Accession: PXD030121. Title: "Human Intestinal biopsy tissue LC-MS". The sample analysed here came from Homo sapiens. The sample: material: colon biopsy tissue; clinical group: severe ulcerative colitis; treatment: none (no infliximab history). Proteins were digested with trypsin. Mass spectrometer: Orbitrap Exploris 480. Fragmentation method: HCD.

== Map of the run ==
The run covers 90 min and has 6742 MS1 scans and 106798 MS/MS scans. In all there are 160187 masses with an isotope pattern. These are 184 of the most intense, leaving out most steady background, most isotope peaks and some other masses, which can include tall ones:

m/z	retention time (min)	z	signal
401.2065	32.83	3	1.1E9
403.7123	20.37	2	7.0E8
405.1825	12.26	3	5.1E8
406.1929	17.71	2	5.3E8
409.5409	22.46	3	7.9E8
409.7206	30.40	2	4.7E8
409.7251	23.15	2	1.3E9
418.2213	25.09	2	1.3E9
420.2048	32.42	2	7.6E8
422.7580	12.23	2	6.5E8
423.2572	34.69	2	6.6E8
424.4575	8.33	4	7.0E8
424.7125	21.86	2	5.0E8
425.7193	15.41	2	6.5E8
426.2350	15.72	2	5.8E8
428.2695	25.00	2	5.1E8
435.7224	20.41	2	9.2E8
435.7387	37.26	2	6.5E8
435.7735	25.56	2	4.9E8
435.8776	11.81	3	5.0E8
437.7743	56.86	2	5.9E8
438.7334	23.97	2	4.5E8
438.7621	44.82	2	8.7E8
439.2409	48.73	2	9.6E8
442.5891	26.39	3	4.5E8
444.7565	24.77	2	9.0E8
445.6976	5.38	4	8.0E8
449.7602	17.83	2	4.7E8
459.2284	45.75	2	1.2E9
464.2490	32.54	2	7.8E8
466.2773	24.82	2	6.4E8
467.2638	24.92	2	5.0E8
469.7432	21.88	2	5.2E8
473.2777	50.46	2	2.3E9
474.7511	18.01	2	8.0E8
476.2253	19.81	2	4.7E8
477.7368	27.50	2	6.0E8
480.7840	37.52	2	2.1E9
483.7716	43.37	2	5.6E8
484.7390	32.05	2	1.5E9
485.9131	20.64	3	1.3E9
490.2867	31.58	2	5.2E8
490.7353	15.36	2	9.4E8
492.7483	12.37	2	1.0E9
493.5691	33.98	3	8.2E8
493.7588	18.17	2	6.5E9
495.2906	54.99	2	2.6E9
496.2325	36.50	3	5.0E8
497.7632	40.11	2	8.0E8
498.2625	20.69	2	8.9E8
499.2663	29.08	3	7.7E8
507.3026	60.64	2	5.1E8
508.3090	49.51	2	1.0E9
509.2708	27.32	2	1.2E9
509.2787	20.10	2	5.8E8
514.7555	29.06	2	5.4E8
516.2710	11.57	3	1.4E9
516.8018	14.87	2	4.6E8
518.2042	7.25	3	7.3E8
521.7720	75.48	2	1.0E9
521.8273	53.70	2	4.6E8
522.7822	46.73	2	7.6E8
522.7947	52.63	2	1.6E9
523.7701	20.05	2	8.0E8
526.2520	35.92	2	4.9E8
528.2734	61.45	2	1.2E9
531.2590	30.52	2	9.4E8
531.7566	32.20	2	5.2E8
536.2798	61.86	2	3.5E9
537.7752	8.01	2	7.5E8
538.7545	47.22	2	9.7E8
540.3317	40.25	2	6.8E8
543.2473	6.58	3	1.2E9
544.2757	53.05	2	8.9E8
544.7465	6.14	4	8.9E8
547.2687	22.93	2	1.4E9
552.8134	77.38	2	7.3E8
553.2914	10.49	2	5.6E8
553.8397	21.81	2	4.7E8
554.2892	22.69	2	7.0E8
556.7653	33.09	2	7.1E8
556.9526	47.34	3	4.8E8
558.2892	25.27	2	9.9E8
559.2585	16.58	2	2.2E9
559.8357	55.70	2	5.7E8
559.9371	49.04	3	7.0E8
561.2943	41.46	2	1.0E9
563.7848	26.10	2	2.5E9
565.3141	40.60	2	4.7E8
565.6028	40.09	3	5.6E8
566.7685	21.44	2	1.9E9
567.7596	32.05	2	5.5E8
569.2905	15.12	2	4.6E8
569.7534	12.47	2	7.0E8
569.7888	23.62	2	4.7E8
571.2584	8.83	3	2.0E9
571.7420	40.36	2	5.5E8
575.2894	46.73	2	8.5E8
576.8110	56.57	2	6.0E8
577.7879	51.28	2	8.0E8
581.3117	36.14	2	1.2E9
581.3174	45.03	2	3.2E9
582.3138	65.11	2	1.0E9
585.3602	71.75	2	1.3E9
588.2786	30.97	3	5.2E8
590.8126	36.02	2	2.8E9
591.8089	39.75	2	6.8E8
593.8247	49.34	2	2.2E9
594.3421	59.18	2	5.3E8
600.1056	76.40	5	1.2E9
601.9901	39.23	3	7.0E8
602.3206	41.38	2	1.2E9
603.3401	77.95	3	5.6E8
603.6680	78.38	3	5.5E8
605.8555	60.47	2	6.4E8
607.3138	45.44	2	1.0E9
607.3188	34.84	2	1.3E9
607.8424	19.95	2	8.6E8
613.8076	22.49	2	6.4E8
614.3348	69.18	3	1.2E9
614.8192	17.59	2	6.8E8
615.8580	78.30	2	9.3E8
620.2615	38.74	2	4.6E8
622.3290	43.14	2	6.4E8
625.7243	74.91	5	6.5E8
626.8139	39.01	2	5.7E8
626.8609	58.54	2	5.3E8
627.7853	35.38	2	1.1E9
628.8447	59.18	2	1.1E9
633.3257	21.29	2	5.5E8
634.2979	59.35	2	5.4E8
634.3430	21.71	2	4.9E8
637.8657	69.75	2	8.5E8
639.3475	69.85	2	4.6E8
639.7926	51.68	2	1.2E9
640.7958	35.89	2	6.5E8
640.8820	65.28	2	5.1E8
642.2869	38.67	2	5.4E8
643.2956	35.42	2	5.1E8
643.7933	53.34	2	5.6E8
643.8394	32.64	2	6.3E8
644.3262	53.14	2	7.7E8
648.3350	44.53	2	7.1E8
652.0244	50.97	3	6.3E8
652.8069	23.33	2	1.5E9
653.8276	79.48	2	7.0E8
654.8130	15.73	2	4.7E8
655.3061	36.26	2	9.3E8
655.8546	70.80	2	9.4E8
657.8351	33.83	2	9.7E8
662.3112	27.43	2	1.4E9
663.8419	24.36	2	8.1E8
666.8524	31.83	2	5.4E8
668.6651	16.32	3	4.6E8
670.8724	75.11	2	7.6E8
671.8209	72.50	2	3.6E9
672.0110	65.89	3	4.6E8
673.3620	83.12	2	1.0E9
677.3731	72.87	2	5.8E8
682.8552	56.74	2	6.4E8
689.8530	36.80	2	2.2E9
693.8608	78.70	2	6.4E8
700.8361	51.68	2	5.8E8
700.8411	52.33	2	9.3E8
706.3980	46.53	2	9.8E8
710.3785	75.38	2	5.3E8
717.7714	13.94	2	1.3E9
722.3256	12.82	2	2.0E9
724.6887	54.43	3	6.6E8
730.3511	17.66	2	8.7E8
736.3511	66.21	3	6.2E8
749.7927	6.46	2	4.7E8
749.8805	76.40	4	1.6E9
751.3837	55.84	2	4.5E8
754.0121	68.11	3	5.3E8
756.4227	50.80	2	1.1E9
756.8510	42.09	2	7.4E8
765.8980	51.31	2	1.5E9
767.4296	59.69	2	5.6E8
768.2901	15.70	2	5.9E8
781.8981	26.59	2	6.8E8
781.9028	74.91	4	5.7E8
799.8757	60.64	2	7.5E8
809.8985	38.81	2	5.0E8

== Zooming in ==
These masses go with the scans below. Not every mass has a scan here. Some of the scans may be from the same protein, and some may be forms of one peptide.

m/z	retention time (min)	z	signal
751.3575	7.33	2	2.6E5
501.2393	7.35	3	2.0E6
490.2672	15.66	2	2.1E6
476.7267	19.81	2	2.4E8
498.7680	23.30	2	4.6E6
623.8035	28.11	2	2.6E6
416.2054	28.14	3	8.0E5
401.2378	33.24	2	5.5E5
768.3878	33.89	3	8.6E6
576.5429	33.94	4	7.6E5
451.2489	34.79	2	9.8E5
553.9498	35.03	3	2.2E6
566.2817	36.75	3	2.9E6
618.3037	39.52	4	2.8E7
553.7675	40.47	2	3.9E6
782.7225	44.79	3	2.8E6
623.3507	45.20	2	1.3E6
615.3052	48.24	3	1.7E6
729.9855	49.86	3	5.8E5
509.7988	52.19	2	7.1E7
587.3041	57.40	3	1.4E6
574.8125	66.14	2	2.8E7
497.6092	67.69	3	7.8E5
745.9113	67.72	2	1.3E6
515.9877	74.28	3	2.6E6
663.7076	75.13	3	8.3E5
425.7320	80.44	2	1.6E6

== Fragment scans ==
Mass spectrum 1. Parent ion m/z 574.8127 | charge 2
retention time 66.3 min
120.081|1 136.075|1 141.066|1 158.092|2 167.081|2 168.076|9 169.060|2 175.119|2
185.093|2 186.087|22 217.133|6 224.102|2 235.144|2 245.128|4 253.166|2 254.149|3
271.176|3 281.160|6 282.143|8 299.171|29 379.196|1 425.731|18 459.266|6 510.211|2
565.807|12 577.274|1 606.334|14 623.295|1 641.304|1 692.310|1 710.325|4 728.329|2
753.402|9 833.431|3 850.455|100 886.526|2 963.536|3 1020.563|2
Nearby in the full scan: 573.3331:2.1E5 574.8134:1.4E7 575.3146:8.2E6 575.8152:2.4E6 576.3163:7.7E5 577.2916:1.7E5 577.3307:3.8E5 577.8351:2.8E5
Sequence: QGIPFFGQVR
Probability: 99%
Marked peaks: 175.119 is y1, 459.266 is y4, 606.334 is y5, 753.402 is y6, 850.455 is y7, 425.731 is y7^2, 963.536 is y8, 1020.563 is y9, 186.087 is b2, 299.171 is b3, 833.431 is y7-17, 168.076 is b2-18, 169.060 is b2-17, 281.160 is b3-18, 282.143 is b3-17, 379.196 is b4-17, 158.092 is a2, 271.176 is a3, 565.807 is p-18^2, 217.133 is internal PF-28, 245.128 is internal PF, 577.274 is internal PFFGQ, 120.081 is immonium F

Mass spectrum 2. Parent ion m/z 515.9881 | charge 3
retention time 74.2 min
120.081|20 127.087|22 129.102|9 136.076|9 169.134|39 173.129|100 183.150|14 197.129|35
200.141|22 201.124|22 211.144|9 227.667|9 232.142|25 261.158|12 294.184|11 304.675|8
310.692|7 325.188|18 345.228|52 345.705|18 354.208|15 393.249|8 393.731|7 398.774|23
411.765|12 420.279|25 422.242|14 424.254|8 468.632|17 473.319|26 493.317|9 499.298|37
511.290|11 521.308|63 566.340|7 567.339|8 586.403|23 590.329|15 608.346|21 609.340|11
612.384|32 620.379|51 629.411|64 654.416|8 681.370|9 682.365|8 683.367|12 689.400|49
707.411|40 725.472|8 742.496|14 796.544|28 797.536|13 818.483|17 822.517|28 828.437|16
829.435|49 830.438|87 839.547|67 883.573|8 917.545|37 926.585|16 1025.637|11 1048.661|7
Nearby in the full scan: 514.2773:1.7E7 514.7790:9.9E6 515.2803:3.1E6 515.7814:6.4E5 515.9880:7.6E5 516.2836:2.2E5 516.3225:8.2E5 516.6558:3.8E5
Sequence: VPPVQVSPLIK[Carbamyl]LGR
Probability: 65%
Competing matches: PVPVQVSPLIK[Carbamyl]LGR (20%)
Marked peaks, taking the likeliest candidate: 232.142 is y2, 345.228 is y3, 629.411 is y5, 742.496 is y6, 839.547 is y7, 420.279 is y7^2, 926.585 is y8, 1025.637 is y9, 197.129 is b2, 294.184 is b3, 393.249 is b4, 521.308 is b5, 620.379 is b6, 707.411 is b7, 917.545 is b9, 499.298 is y4-17, 612.384 is y5-17, 725.472 is y6-17, 822.517 is y7-17, 411.765 is y7-17^2, 689.400 is b7-18, 169.134 is a2, 493.317 is a5, 183.150 is internal PL-28, 211.144 is internal PL, 325.188 is internal PVQ, 422.242 is internal PPVQ, 424.254 is internal PVQV, 511.290 is internal PVQVS, 608.346 is internal PPVQVS

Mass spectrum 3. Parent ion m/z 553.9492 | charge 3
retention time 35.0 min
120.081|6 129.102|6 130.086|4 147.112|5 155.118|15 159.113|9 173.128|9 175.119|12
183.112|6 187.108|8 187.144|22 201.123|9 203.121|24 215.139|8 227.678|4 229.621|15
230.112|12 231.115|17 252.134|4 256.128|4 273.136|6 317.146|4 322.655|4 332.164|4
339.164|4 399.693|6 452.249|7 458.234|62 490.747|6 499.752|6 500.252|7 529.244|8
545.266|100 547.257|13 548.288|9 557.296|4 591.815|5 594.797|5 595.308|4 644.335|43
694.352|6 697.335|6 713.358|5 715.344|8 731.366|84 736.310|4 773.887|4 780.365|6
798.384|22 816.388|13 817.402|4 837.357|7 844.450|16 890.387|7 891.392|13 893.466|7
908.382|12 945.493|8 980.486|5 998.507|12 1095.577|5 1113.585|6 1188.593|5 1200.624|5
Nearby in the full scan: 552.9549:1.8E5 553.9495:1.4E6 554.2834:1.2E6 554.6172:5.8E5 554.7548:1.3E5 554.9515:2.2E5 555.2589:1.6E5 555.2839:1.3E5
Sequence: VMTQSPATLSVSPGER
Probability: 99%
Marked peaks: 175.119 is y1, 458.234 is y4, 229.621 is y4^2, 545.266 is y5, 273.136 is y5^2, 644.335 is y6, 731.366 is y7, 844.450 is y8, 945.493 is y9, 1113.585 is y11, 557.296 is y11^2, 1200.624 is y12, 231.115 is b2, 332.164 is b3, 547.257 is b5, 715.344 is b7, 816.388 is b8, 713.358 is y7-18, 500.252 is y10-17^2, 1095.577 is y11-18, 548.288 is y11-18^2, 529.244 is b5-18, 697.335 is b7-18, 798.384 is b8-18, 203.121 is a2, 159.113 is internal SV-28, 173.128 is internal LS-28, 183.112 is internal LS-18, 187.108 is internal SV, 187.144 is internal TL-28, 201.123 is internal LS, 215.139 is internal TL, 230.112 is internal TQ, 256.128 is internal SPA, 317.146 is internal TQS

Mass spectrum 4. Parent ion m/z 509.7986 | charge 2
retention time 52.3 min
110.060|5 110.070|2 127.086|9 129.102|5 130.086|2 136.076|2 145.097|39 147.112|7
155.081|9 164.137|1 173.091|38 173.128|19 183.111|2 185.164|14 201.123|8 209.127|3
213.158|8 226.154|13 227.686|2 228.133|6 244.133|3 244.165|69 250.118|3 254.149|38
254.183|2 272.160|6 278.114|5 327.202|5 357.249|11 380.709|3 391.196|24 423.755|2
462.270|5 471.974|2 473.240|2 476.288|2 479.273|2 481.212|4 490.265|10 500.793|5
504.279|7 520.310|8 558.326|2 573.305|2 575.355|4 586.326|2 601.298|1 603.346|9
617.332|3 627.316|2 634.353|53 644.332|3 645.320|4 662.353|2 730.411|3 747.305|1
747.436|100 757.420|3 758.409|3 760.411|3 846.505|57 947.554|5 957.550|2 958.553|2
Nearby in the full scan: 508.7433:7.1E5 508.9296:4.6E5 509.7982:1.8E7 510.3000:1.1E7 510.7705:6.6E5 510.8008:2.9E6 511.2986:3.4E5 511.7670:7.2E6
Sequence: ATVLNYLPK
Probability: 99%
Marked peaks: 147.112 is y1, 244.165 is y2, 357.249 is y3, 520.310 is y4, 634.353 is y5, 747.436 is y6, 846.505 is y7, 423.755 is y7^2, 947.554 is y8, 173.091 is b2, 272.160 is b3, 662.353 is b6, 129.102 is y1-18, 130.086 is y1-17, 226.154 is y2-18, 617.332 is y5-17, 730.411 is y6-17, 155.081 is b2-18, 254.149 is b3-18, 644.332 is b6-18, 645.320 is b6-17, 757.420 is b7-18, 758.409 is b7-17, 145.097 is a2, 500.793 is p-18^2, 173.128 is internal TV-28, 183.111 is internal TV-18, 185.164 is internal VL-28, 201.123 is internal TV, 213.158 is internal VL, 228.133 is internal LN, 250.118 is internal NY-28, 278.114 is internal NY, 327.202 is internal VLN, 391.196 is internal LNY, 490.265 is internal VLNY, 504.279 is internal LNYL, 136.076 is immonium Y

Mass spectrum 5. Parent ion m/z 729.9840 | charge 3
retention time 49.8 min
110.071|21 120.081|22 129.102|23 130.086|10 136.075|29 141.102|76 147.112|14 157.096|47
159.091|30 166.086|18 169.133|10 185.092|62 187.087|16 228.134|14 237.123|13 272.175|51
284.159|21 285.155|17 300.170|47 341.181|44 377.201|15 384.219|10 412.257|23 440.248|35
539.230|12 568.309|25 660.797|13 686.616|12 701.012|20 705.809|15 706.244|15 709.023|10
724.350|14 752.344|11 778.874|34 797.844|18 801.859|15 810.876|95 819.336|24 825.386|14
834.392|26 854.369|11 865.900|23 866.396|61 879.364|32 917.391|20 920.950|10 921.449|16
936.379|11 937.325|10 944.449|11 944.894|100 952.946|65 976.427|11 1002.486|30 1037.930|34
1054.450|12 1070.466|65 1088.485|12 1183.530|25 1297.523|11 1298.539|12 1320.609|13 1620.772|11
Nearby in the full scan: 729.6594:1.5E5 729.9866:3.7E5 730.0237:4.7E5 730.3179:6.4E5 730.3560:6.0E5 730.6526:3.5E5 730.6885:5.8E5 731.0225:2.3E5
Sequence: IWMYNC[Carbamidomethyl]HIGGSFSEETEK
Probability: 99%
Marked peaks: 147.112 is y1, 377.201 is y3, 1070.466 is y10, 1183.530 is y11, 1320.609 is y12, 660.797 is y12^2, 797.844 is y14^2, 879.364 is y15^2, 944.894 is y16^2, 1037.930 is y17^2, 300.170 is b2, 129.102 is y1-18, 130.086 is y1-17, 936.379 is y16-17^2, 272.175 is a2, 228.134 is internal IGG, 110.071 is immonium H, 120.081 is immonium F, 136.075 is immonium Y, 159.091 is immonium W
Probable co-eluting peptide: SPVGVQPILNEHTFC[Carbamidomethyl]AGM[Oxidation]SK, charge 3, m/z 730.02; its peaks: 185.092 is b2, 284.159 is b3, 341.181 is b4, 440.248 is b5, 568.309 is b6, 1297.523 is y11

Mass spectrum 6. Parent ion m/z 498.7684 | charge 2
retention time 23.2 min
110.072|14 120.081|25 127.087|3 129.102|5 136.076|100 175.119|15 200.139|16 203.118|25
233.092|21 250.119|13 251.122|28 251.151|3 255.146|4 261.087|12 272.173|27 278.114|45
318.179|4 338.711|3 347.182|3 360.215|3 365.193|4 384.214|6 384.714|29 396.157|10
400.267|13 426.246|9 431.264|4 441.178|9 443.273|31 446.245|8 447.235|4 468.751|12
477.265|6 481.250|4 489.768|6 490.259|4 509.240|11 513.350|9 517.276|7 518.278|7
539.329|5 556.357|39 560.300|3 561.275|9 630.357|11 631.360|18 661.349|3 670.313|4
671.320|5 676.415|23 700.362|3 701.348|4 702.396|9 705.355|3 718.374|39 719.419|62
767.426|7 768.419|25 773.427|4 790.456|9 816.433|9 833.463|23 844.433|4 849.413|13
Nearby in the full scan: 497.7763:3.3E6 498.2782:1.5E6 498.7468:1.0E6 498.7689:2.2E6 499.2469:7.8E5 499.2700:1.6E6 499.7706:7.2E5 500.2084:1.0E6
Sequence: YNYLK[Carbamyl]PR
Probability: 90%
Marked peaks: 175.119 is y1, 272.173 is y2, 443.273 is y3, 556.357 is y4, 719.419 is y5, 360.215 is y5^2, 833.463 is y6, 278.114 is b2, 441.178 is b3, 255.146 is y2-17, 426.246 is y3-17, 539.329 is y4-17, 702.396 is y5-17, 816.433 is y6-17, 261.087 is b2-17, 250.119 is a2, 490.259 is p-17^2, 136.076 is immonium Y

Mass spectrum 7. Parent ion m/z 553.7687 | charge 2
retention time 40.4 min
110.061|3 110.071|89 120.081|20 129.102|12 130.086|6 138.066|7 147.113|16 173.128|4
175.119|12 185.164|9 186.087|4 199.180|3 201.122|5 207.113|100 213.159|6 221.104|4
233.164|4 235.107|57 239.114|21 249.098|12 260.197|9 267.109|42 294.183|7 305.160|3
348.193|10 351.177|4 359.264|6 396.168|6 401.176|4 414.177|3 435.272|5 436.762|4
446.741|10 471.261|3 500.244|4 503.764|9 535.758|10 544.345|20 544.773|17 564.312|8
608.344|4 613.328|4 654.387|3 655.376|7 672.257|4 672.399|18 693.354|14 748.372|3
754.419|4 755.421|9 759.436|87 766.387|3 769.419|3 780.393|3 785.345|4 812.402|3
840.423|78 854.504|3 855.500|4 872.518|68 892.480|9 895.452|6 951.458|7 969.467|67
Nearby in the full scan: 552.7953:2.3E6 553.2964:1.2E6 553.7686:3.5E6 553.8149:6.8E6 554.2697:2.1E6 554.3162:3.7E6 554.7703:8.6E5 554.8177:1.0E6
Sequence: HEFEELFR
Probability: 99%
Marked peaks: 175.119 is y1, 435.272 is y3, 564.312 is y4, 693.354 is y5, 840.423 is y6, 969.467 is y7, 267.109 is b2, 414.177 is b3, 672.257 is b5, 785.345 is b6, 305.160 is y2-17, 951.458 is y7-18, 249.098 is b2-18, 396.168 is b3-18, 239.114 is a2, 110.071 is immonium H, 120.081 is immonium F
Probable co-eluting peptide: SFLSQGQVLK, charge 2, m/z 553.81; its peaks: 147.113 is y1, 235.107 is b2, 260.197 is y2, 348.193 is b3, 359.264 is y3, 544.345 is y5, 672.399 is y6, 759.436 is y7, 872.518 is y8

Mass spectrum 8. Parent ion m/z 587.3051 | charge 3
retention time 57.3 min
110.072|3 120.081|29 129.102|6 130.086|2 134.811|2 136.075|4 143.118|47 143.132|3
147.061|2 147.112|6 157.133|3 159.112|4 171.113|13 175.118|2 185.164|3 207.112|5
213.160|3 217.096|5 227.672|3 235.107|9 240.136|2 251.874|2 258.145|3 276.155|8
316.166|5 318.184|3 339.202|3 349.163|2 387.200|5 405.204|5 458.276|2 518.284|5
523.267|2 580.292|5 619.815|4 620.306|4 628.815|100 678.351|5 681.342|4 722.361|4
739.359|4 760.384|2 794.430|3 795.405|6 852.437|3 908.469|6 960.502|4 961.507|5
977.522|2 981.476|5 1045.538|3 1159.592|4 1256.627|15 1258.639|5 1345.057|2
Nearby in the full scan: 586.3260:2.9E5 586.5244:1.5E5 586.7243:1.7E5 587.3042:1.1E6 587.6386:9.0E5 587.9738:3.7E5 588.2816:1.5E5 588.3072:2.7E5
Sequence: GIFSVPGGHNLYLEEK
Probability: 99%
Marked peaks: 147.112 is y1, 276.155 is y2, 405.204 is y3, 518.284 is y4, 681.342 is y5, 794.430 is y6, 908.469 is y7, 1045.538 is y8, 523.267 is y8^2, 1159.592 is y10, 580.292 is y10^2, 1256.627 is y11, 628.815 is y11^2, 795.405 is y14^2, 171.113 is b2, 318.184 is b3, 852.437 is b9, 678.351 is b13^2, 129.102 is y1-18, 130.086 is y1-17, 258.145 is y2-18, 619.815 is y11-18^2, 620.306 is y11-17^2, 387.200 is b4-18, 143.118 is a2, 207.112 is internal FS-28, 217.096 is internal FS-18, 235.107 is internal FS, 349.163 is internal PGGH, 110.072 is immonium H, 120.081 is immonium F, 136.075 is immonium Y

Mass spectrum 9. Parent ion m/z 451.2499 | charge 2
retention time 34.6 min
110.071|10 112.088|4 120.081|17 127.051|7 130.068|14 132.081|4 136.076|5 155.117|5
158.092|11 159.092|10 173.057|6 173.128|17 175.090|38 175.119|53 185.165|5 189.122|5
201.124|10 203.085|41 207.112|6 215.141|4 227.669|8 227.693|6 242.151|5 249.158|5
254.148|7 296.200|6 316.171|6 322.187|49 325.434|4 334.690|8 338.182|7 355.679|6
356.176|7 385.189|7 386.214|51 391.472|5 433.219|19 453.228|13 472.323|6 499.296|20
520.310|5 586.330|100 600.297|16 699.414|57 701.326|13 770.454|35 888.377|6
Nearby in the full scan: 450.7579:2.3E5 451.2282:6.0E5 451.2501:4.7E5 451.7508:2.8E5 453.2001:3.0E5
Sequence: MAISIPNR
Probability: 99%
Marked peaks: 175.119 is y1, 386.214 is y3, 499.296 is y4, 586.330 is y5, 699.414 is y6, 770.454 is y7, 203.085 is b2, 316.171 is b3, 158.092 is y1-17, 385.189 is b4-18, 175.090 is a2, 173.128 is internal IS-28, 201.124 is internal IS, 112.088 is immonium R-17

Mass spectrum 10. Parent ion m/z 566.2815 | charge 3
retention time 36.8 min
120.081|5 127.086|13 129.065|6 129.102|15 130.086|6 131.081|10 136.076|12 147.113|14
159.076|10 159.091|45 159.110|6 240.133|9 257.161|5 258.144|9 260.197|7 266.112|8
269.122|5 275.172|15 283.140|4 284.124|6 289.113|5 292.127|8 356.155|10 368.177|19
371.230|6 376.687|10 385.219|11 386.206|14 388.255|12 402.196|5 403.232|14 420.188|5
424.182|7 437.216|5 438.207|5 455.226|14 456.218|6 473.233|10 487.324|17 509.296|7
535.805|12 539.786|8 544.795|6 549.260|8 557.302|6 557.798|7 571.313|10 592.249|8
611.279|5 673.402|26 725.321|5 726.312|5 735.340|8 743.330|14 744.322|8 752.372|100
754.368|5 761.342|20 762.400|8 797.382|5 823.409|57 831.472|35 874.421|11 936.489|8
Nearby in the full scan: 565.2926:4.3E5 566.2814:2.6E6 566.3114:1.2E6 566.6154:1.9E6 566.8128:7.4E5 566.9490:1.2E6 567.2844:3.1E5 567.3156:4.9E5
Sequence: ASQSVSSNLAWYQQK
Probability: 99%
Marked peaks: 147.113 is y1, 275.172 is y2, 403.232 is y3, 752.372 is y5, 376.687 is y5^2, 823.409 is y6, 936.489 is y7, 159.076 is b2, 473.233 is b5, 761.342 is b8, 874.421 is b9, 129.102 is y1-18, 130.086 is y1-17, 257.161 is y2-18, 258.144 is y2-17, 385.219 is y3-18, 386.206 is y3-17, 549.260 is y4-17, 735.340 is y5-17, 368.177 is y5-17^2, 269.122 is b3-18, 356.155 is b4-18, 455.226 is b5-18, 743.330 is b8-18, 744.322 is b8-17, 131.081 is a2, 289.113 is internal SSN, 292.127 is internal YQ, 402.196 is internal SQSV, 420.188 is internal YQQ, 136.076 is immonium Y, 159.091 is immonium W

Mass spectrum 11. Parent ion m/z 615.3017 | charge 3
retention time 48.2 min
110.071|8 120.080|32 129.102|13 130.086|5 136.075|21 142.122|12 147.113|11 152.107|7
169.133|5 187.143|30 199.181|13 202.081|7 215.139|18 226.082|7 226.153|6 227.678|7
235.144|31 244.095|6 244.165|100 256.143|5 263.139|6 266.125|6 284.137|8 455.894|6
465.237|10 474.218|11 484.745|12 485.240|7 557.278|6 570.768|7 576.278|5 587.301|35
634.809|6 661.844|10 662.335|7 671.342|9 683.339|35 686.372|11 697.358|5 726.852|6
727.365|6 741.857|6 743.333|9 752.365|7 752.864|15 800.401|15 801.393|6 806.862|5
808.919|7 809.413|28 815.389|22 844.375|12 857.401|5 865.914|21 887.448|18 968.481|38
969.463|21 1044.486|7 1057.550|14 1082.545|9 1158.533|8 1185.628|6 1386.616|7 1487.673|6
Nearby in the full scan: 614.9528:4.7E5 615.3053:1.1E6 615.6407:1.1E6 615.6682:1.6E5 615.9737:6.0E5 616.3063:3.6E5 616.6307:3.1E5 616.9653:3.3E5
Sequence: LTFC[Carbamidomethyl]HQGLSNVLDDPK
Probability: 99%
Marked peaks: 147.113 is y1, 244.165 is y2, 474.218 is y4, 587.301 is y5, 686.372 is y6, 887.448 is y8, 1057.550 is y10, 661.844 is y12^2, 741.857 is y13^2, 815.389 is y14^2, 865.914 is y15^2, 215.139 is b2, 844.375 is b7, 1044.486 is b9, 1158.533 is b10, 129.102 is y1-18, 130.086 is y1-17, 226.153 is y2-18, 806.862 is y14-17^2, 857.401 is y15-17^2, 570.768 is b10-18^2, 187.143 is a2, 202.081 is internal SN, 266.125 is internal HQ, 110.071 is immonium H, 120.080 is immonium F

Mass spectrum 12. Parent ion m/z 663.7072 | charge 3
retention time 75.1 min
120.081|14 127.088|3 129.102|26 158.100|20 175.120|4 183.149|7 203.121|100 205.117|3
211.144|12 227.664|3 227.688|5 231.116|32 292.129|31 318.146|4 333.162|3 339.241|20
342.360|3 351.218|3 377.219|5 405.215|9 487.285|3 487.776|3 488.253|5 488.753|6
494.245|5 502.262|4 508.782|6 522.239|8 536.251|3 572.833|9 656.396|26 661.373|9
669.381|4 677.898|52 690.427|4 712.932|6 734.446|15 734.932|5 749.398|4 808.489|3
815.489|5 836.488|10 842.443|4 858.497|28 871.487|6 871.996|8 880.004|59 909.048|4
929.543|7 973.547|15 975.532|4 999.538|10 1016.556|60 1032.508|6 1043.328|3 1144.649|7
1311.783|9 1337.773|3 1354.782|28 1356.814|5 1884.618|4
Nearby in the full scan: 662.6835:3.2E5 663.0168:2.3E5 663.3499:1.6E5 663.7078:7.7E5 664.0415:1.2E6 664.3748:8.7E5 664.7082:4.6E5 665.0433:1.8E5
Sequence: MVSGFIPLKPTVK[Carbamyl]MLER
Probability: 45%
Marked peaks: 175.120 is y1, 1016.556 is y8, 508.782 is y8^2, 1144.649 is y9, 572.833 is y9^2, 1354.782 is y11, 677.898 is y11^2, 734.446 is y12^2, 836.488 is y14^2, 880.004 is y15^2, 929.543 is y16^2, 231.116 is b2, 318.146 is b3, 522.239 is b5, 973.547 is b9, 487.285 is b9^2, 999.538 is y8-17, 1337.773 is y11-17, 669.381 is y11-17^2, 871.487 is y15-17^2, 203.121 is a2, 494.245 is a5, 183.149 is internal IP-28, 211.144 is internal IP, 292.129 is internal SGF, 339.241 is internal PLK, 405.215 is internal SGFI, 120.081 is immonium F, 871.996 is y15-17^2 13C

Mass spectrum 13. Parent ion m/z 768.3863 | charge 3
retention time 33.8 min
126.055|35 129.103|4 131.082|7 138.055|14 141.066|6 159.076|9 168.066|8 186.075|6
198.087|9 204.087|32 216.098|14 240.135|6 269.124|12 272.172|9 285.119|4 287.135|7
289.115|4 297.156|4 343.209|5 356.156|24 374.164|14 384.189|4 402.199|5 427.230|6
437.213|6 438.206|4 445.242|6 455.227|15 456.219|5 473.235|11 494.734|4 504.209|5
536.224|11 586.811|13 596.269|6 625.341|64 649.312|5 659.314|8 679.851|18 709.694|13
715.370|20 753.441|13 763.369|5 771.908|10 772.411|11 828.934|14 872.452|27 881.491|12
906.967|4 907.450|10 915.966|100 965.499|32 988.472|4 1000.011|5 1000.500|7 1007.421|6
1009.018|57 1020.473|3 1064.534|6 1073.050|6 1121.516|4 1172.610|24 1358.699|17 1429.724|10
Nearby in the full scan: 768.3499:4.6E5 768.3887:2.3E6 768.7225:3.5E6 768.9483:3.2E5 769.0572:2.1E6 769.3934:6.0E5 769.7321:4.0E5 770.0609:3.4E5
Compared with scan 10, this peptide measures about 606.31 Da heavier. Recurring here: scan 10's b2 and b5. Shifted by that mass, divided by the ion's charge: scan 10's y1 to 753.441 (y7 here), y2 to 881.491 (y8 here), y5 to 1358.699 (y11 here), y5^2 to 679.851 (y11^2 here), y6 to 1429.724 (y12 here).
Sequence: ASQSVSSNLAWYQQKPGQAPR
Probability: 99%
Marked peaks: 272.172 is y2, 343.209 is y3, 625.341 is y6, 753.441 is y7, 881.491 is y8, 1172.610 is y10, 586.811 is y10^2, 1358.699 is y11, 679.851 is y11^2, 1429.724 is y12, 715.370 is y12^2, 771.908 is y13^2, 828.934 is y14^2, 872.452 is y15^2, 915.966 is y16^2, 965.499 is y17^2, 1009.018 is y18^2, 1073.050 is y19^2, 159.076 is b2, 287.135 is b3, 374.164 is b4, 473.235 is b5, 906.967 is y16-18^2, 907.450 is y16-17^2, 1000.011 is y18-18^2, 1000.500 is y18-17^2, 1064.534 is y19-17^2, 141.066 is b2-18, 269.124 is b3-18, 356.156 is b4-18, 455.227 is b5-18, 131.082 is a2, 445.242 is a5, 198.087 is internal SQ-18, 216.098 is internal SQ, 289.115 is internal SSN, 297.156 is internal QAP, 402.199 is internal SQSV, 772.411 is y13^2 13C

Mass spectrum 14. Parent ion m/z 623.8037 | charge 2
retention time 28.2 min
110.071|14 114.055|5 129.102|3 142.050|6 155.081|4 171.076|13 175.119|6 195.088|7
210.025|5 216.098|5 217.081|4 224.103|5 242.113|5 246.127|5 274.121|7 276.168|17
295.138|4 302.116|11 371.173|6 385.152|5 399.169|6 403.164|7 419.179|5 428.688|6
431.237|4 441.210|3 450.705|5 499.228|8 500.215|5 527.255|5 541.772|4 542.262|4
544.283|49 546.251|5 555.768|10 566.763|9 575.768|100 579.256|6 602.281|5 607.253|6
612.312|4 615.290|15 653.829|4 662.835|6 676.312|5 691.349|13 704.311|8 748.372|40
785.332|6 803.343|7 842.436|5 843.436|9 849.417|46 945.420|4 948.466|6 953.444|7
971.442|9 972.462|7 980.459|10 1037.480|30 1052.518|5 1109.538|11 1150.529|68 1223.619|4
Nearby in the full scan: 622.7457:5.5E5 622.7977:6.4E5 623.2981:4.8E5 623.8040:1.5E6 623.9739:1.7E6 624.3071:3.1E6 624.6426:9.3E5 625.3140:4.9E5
Sequence: HGVC[Carbamidomethyl]FLAADTR
Probability: 90%
Marked peaks: 175.119 is y1, 276.168 is y2, 953.444 is y8, 1052.518 is y9, 1109.538 is y10, 195.088 is b2, 971.442 is b9, 615.290 is p-17^2, 110.071 is immonium H
Probable co-eluting peptide: SGHHPGETPPLITPGSAQS, charge 3, m/z 623.97; its peaks: 419.179 is b4, 546.251 is y6, 803.343 is b8, 1223.619 is b12

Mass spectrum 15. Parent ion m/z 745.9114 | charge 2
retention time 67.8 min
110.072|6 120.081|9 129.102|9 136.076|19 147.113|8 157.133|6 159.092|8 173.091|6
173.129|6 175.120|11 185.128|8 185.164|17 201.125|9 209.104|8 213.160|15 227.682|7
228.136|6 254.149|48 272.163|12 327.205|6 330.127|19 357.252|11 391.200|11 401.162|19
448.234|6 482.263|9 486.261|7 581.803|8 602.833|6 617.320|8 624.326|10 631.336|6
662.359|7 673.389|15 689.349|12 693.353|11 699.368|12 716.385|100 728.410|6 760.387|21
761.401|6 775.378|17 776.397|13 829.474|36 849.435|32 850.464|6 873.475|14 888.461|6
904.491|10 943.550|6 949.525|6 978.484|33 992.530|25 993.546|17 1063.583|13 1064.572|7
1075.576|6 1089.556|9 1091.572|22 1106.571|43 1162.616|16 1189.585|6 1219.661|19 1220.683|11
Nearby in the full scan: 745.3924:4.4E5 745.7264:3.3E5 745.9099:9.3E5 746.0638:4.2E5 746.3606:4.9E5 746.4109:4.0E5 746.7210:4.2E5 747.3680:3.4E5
Relative to scan 4, the neutral mass is about 472.23 Da heavier. Recurring here: that scan's b2, b3 and b6. Moved by the same mass: scan 4's y2 to 716.385 (y5 here), y3 to 829.474 (y6 here), y4 to 992.530 (y7 here), y5 to 1106.571 (y8 here), y6 to 1219.661 (y9 here).
Sequence: ATVLNYLPK[Carbamyl]C[Carbamidomethyl]IR
Probability: 90%
Marked peaks: 175.120 is y1, 448.234 is y3, 716.385 is y5, 829.474 is y6, 992.530 is y7, 1106.571 is y8, 1219.661 is y9, 173.091 is b2, 272.163 is b3, 662.359 is b6, 699.368 is y5-17, 1089.556 is y8-17, 254.149 is b3-18, 482.263 is b5-17, 327.205 is internal VLN, 391.200 is internal LNY, 136.076 is immonium Y

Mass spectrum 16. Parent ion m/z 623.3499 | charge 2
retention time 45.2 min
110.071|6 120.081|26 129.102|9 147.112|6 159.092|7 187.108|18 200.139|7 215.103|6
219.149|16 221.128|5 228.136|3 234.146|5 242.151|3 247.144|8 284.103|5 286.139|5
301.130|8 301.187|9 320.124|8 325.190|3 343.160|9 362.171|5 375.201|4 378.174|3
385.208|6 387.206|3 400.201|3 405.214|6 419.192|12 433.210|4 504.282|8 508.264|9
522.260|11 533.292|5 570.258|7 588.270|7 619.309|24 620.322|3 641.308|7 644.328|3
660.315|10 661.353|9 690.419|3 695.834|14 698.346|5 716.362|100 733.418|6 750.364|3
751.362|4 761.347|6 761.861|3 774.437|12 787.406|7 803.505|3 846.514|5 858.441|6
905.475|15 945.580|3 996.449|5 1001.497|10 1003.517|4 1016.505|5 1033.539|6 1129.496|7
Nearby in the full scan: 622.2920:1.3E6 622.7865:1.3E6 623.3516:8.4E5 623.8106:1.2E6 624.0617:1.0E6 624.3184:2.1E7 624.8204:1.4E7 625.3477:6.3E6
Sequence: WNVISK[Carbamyl]SQLK
Probability: 35%
Marked peaks: 147.112 is y1, 733.418 is y6, 846.514 is y7, 945.580 is y8, 301.130 is b2, 400.201 is b3, 858.441 is b7, 129.102 is y1-18, 284.103 is b2-17, 159.092 is immonium W

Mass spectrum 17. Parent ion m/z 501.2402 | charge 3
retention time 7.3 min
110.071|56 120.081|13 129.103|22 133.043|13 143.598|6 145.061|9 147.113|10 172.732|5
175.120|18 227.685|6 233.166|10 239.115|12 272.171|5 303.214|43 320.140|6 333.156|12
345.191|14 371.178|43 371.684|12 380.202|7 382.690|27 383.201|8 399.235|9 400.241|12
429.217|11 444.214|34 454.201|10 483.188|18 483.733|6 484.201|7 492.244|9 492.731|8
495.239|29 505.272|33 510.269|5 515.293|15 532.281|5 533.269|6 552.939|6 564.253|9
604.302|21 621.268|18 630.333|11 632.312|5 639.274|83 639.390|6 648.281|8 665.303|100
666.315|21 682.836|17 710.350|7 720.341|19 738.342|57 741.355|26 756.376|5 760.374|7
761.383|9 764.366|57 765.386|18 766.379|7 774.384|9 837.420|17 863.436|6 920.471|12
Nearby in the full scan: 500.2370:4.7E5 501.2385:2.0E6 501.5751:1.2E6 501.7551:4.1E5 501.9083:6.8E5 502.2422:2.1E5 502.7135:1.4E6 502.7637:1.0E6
Sequence: HTEDVGVVC[Carbamidomethyl]SDKR
Probability: 99%
Marked peaks: 175.120 is y1, 303.214 is y2, 505.272 is y4, 665.303 is y5, 333.156 is y5^2, 764.366 is y6, 382.690 is y6^2, 863.436 is y7, 920.471 is y8, 510.269 is y9^2, 632.312 is y11^2, 682.836 is y12^2, 239.115 is b2, 483.188 is b4, 639.274 is b6, 320.140 is b6^2, 738.342 is b7, 837.420 is b8, 143.598 is y2-17^2, 648.281 is y5-17, 621.268 is b6-18, 720.341 is b7-18, 710.350 is a7, 495.239 is p-18^3, 110.071 is immonium H, 133.043 is immonium C(cam)

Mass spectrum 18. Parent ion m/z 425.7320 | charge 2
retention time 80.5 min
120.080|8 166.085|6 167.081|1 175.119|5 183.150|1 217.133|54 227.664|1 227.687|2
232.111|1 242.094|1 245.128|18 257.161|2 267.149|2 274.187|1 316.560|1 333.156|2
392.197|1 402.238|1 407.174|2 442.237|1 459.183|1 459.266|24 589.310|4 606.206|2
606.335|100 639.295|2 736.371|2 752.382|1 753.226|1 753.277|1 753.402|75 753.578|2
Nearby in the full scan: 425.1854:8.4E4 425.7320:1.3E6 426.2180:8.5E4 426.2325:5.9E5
Against scan 1, this peptide measures about 298.16 Da lighter. Shared peaks include scan 1's y1, y4, y5 and y6.
Sequence: PFFGQVR
Probability: 99%
Marked peaks: 175.119 is y1, 274.187 is y2, 459.266 is y4, 606.335 is y5, 753.402 is y6, 245.128 is b2, 392.197 is b3, 257.161 is y2-17, 442.237 is y4-17, 589.310 is y5-17, 736.371 is y6-17, 217.133 is a2, 333.156 is internal FGQ, 120.080 is immonium F

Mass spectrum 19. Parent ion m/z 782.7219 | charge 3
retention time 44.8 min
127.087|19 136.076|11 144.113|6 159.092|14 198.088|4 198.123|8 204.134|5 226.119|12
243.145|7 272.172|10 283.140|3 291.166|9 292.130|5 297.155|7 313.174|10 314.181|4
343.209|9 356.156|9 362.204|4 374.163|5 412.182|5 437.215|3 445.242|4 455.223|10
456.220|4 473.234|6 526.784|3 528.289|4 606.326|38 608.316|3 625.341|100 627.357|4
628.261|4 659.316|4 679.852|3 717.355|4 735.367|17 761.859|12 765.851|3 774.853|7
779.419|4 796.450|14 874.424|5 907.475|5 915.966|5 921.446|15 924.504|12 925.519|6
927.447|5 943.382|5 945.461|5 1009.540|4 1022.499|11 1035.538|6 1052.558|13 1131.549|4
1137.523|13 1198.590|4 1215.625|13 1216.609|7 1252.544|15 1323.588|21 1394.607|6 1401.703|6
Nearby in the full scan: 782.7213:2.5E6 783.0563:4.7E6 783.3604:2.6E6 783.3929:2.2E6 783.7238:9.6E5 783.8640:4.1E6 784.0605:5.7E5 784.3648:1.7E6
Relative to scan 13, this peptide measures about 43.01 Da heavier. The peaks in common include that scan's b4, b5, y2, y3 and y6. Shifted by that mass, divided by the ion's charge: scan 13's y7 to 796.450, y8 to 924.504, y10 to 1215.625, y10^2 to 608.316, y11 to 1401.703.
Sequence: ASQSVSSNLAWYQQK[Carbamyl]PGQAPR
Probability: 90%
Marked peaks: 272.172 is y2, 343.209 is y3, 528.289 is y5, 625.341 is y6, 313.174 is y6^2, 796.450 is y7, 924.504 is y8, 1052.558 is y9, 526.784 is y9^2, 1215.625 is y10, 608.316 is y10^2, 1401.703 is y11, 374.163 is b4, 473.234 is b5, 874.424 is b9, 945.461 is b10, 1131.549 is b11, 779.419 is y7-17, 907.475 is y8-17, 1035.538 is y9-17, 1198.590 is y10-17, 356.156 is b4-18, 455.223 is b5-18, 927.447 is b10-18, 445.242 is a5, 283.140 is internal PGQ, 292.130 is internal YQ, 297.155 is internal QAP, 136.076 is immonium Y, 159.092 is immonium W

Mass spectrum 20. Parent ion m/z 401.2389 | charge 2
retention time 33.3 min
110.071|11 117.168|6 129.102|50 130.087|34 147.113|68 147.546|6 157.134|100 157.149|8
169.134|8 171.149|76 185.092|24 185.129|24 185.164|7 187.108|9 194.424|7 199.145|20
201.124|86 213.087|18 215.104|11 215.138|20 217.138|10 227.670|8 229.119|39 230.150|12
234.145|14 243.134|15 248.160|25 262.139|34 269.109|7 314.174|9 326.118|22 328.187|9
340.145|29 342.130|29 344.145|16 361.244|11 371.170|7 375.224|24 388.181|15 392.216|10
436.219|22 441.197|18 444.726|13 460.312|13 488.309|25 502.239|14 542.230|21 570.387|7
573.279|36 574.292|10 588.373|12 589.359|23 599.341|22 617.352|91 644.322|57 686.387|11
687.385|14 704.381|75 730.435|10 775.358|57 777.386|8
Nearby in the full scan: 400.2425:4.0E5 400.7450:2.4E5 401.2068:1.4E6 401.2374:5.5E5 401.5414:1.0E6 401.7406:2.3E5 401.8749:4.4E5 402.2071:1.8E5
Sequence: ALEILDK
Probability: 75%
Competing matches: AIELLDK (25%)
Marked peaks, taking the likeliest candidate: 147.113 is y1, 262.139 is y2, 375.224 is y3, 488.309 is y4, 617.352 is y5, 730.435 is y6, 185.129 is b2, 314.174 is b3, 129.102 is y1-18, 130.087 is y1-17, 599.341 is y5-18, 157.134 is a2

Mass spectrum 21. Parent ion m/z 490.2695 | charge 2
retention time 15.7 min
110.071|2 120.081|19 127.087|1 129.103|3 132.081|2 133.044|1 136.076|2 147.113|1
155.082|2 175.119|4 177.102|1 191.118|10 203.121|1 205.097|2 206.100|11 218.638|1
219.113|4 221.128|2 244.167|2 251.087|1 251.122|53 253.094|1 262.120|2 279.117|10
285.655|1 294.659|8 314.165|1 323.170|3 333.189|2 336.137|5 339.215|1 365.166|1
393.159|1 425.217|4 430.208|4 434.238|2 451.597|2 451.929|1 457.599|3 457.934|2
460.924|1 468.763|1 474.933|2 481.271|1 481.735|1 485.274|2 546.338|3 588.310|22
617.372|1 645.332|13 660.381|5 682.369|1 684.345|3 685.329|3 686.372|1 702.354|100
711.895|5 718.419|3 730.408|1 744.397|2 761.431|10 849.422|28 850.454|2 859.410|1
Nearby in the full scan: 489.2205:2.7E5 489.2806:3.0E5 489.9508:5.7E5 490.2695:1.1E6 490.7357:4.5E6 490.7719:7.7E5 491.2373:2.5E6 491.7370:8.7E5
Sequence: AFTNSK[Carbamyl]IR
Probability: 40%
Marked peaks: 175.119 is y1, 546.338 is y4, 660.381 is y5, 761.431 is y6, 219.113 is b2, 744.397 is y6-17, 191.118 is a2, 481.271 is p-18^2, 120.081 is immonium F

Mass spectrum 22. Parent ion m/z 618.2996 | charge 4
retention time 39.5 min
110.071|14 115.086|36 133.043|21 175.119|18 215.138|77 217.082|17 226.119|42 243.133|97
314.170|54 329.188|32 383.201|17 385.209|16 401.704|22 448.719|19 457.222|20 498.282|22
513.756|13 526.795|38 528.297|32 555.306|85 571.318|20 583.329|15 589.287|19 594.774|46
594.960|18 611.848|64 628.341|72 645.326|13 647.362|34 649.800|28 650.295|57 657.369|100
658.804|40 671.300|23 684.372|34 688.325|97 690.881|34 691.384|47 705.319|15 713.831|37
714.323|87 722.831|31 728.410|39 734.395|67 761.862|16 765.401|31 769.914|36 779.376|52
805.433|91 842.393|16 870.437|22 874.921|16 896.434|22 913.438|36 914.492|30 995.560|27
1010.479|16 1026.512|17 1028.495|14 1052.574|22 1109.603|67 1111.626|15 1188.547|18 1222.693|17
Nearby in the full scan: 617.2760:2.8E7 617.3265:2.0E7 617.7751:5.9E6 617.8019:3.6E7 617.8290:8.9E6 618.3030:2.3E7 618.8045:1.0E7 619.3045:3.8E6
Sequence: K[Carbamyl]PKMC[Carbamidomethyl]PQLQQYEMHGPEGLR
Probability: 55%
Competing matches: KPK[Carbamyl]MC[Carbamidomethyl]PQLQQYEMHGPEGLR (35%)
Marked peaks, taking the likeliest candidate: 175.119 is y1, 571.318 is y5, 628.341 is y6, 765.401 is y7, 383.201 is y7^2, 896.434 is y8, 448.719 is y8^2, 1188.547 is y10, 594.774 is y10^2, 658.804 is y11^2, 722.831 is y12^2, 779.376 is y13^2, 594.960 is y15^3, 528.297 is b4, 688.325 is b5, 913.438 is b7, 457.222 is b7^2, 1026.512 is b8, 513.756 is b8^2, 649.800 is y11-18^2, 650.295 is y11-17^2, 713.831 is y12-18^2, 714.323 is y12-17^2, 671.300 is b5-17, 110.071 is immonium H, 133.043 is immonium C(cam)

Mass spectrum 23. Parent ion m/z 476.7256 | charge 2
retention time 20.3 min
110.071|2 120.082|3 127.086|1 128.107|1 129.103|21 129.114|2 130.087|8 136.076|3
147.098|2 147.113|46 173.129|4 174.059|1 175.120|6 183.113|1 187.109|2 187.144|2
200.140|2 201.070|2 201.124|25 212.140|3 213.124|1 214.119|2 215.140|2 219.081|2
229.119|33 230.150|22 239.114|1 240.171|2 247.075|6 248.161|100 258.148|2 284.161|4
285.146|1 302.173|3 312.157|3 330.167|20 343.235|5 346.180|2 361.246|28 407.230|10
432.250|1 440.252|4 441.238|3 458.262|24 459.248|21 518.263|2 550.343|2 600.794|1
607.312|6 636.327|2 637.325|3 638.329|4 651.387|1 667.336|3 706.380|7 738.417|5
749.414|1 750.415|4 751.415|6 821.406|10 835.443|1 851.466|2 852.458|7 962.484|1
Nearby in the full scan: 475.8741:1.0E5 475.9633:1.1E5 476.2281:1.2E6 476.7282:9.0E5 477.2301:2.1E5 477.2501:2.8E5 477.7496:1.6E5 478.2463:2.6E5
Sequence: MDVAEPYK
Probability: 98%
Marked peaks: 147.113 is y1, 407.230 is y3, 607.312 is y5, 706.380 is y6, 821.406 is y7, 247.075 is b2, 129.103 is y1-18, 130.087 is y1-17, 518.263 is y4-18, 219.081 is a2, 136.076 is immonium Y

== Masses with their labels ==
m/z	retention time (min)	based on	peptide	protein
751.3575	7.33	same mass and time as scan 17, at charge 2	HTEDVGVVC[Carbamidomethyl]SDKR	LOXL2
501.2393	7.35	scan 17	HTEDVGVVC[Carbamidomethyl]SDKR	LOXL2
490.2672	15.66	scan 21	AFTNSK[Carbamyl]IR (only a guess)	A2M, if the peptide is right
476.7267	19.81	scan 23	MDVAEPYK	IRF9
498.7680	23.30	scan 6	YNYLK[Carbamyl]PR	ATP5ME
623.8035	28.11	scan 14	HGVC[Carbamidomethyl]FLAADTR	UBA7
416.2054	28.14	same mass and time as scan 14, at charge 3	HGVC[Carbamidomethyl]FLAADTR	UBA7
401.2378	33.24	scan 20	ALEILDK (I or L uncertain)	GBP4 (or a close relative)
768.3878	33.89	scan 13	ASQSVSSNLAWYQQKPGQAPR	IGKV3-15 (or a close relative)
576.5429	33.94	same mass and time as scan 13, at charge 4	ASQSVSSNLAWYQQKPGQAPR	IGKV3-15 (or a close relative)
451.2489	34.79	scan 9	MAISIPNR	STEAP4
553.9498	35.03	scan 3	VMTQSPATLSVSPGER	IGKV3-15 (or a close relative)
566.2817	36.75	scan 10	ASQSVSSNLAWYQQK	IGKV3-15 (or a close relative)
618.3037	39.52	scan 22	K[Carbamyl]PKMC[Carbamidomethyl]PQLQQYEMHGPEGLR (site uncertain)	A2M
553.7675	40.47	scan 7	HEFEELFR	UBA7
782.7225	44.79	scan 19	ASQSVSSNLAWYQQK[Carbamyl]PGQAPR	IGKV3-15 (or a close relative)
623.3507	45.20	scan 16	WNVISK[Carbamyl]SQLK (only a guess)	NARS1, if the peptide is right
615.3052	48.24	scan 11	LTFC[Carbamidomethyl]HQGLSNVLDDPK	DPP9
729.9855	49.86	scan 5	IWMYNC[Carbamidomethyl]HIGGSFSEETEK	LOXL2
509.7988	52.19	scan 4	ATVLNYLPK	A2M (or a close relative)
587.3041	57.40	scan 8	GIFSVPGGHNLYLEEK	GBP4
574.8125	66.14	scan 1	QGIPFFGQVR	A2M
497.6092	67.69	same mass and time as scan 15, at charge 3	ATVLNYLPK[Carbamyl]C[Carbamidomethyl]IR	A2M (or a close relative)
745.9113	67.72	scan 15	ATVLNYLPK[Carbamyl]C[Carbamidomethyl]IR	A2M (or a close relative)
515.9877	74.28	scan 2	VPPVQVSPLIK[Carbamyl]LGR (uncertain)	ATP5ME, if the peptide is right
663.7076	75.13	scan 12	MVSGFIPLKPTVK[Carbamyl]MLER (only a guess)	A2M (or a close relative), if the peptide is right
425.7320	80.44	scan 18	PFFGQVR	A2M

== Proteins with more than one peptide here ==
- Scans 1, 4, 15, 18 and 22: 5 peptides of Alpha-2-macroglobulin (A2M, P01023). These scans cover residues 361-370, 685-704 and 812-823 of its 1474 residues. 2 of the peptides could also come from a close relative. Scans 12 and 21 may belong here too.
- Scans 3, 10, 13 and 19: 3 peptides of Immunoglobulin kappa variable 3-15 (IGKV3-15, P01624). These scans cover residues 23-38 and 45-65 of its 115 residues. Each could also come from a close relative.
- Scans 5 and 17: 2 peptides of Lysyl oxidase homolog 2 (LOXL2, Q9Y4K0). These scans cover residues 150-162 and 741-758 of its 774 residues.
- Scans 7 and 14: 2 peptides of Ubiquitin-like modifier-activating enzyme 7 (UBA7, P41226). These scans cover residues 142-152 and 617-624 of its 1012 residues.
- Scans 8 and 20: 2 peptides of Guanylate-binding protein 4 (GBP4, Q96PP9). These scans cover residues 42-48 and 439-454 of its 640 residues. 1 of the peptides could also come from a close relative.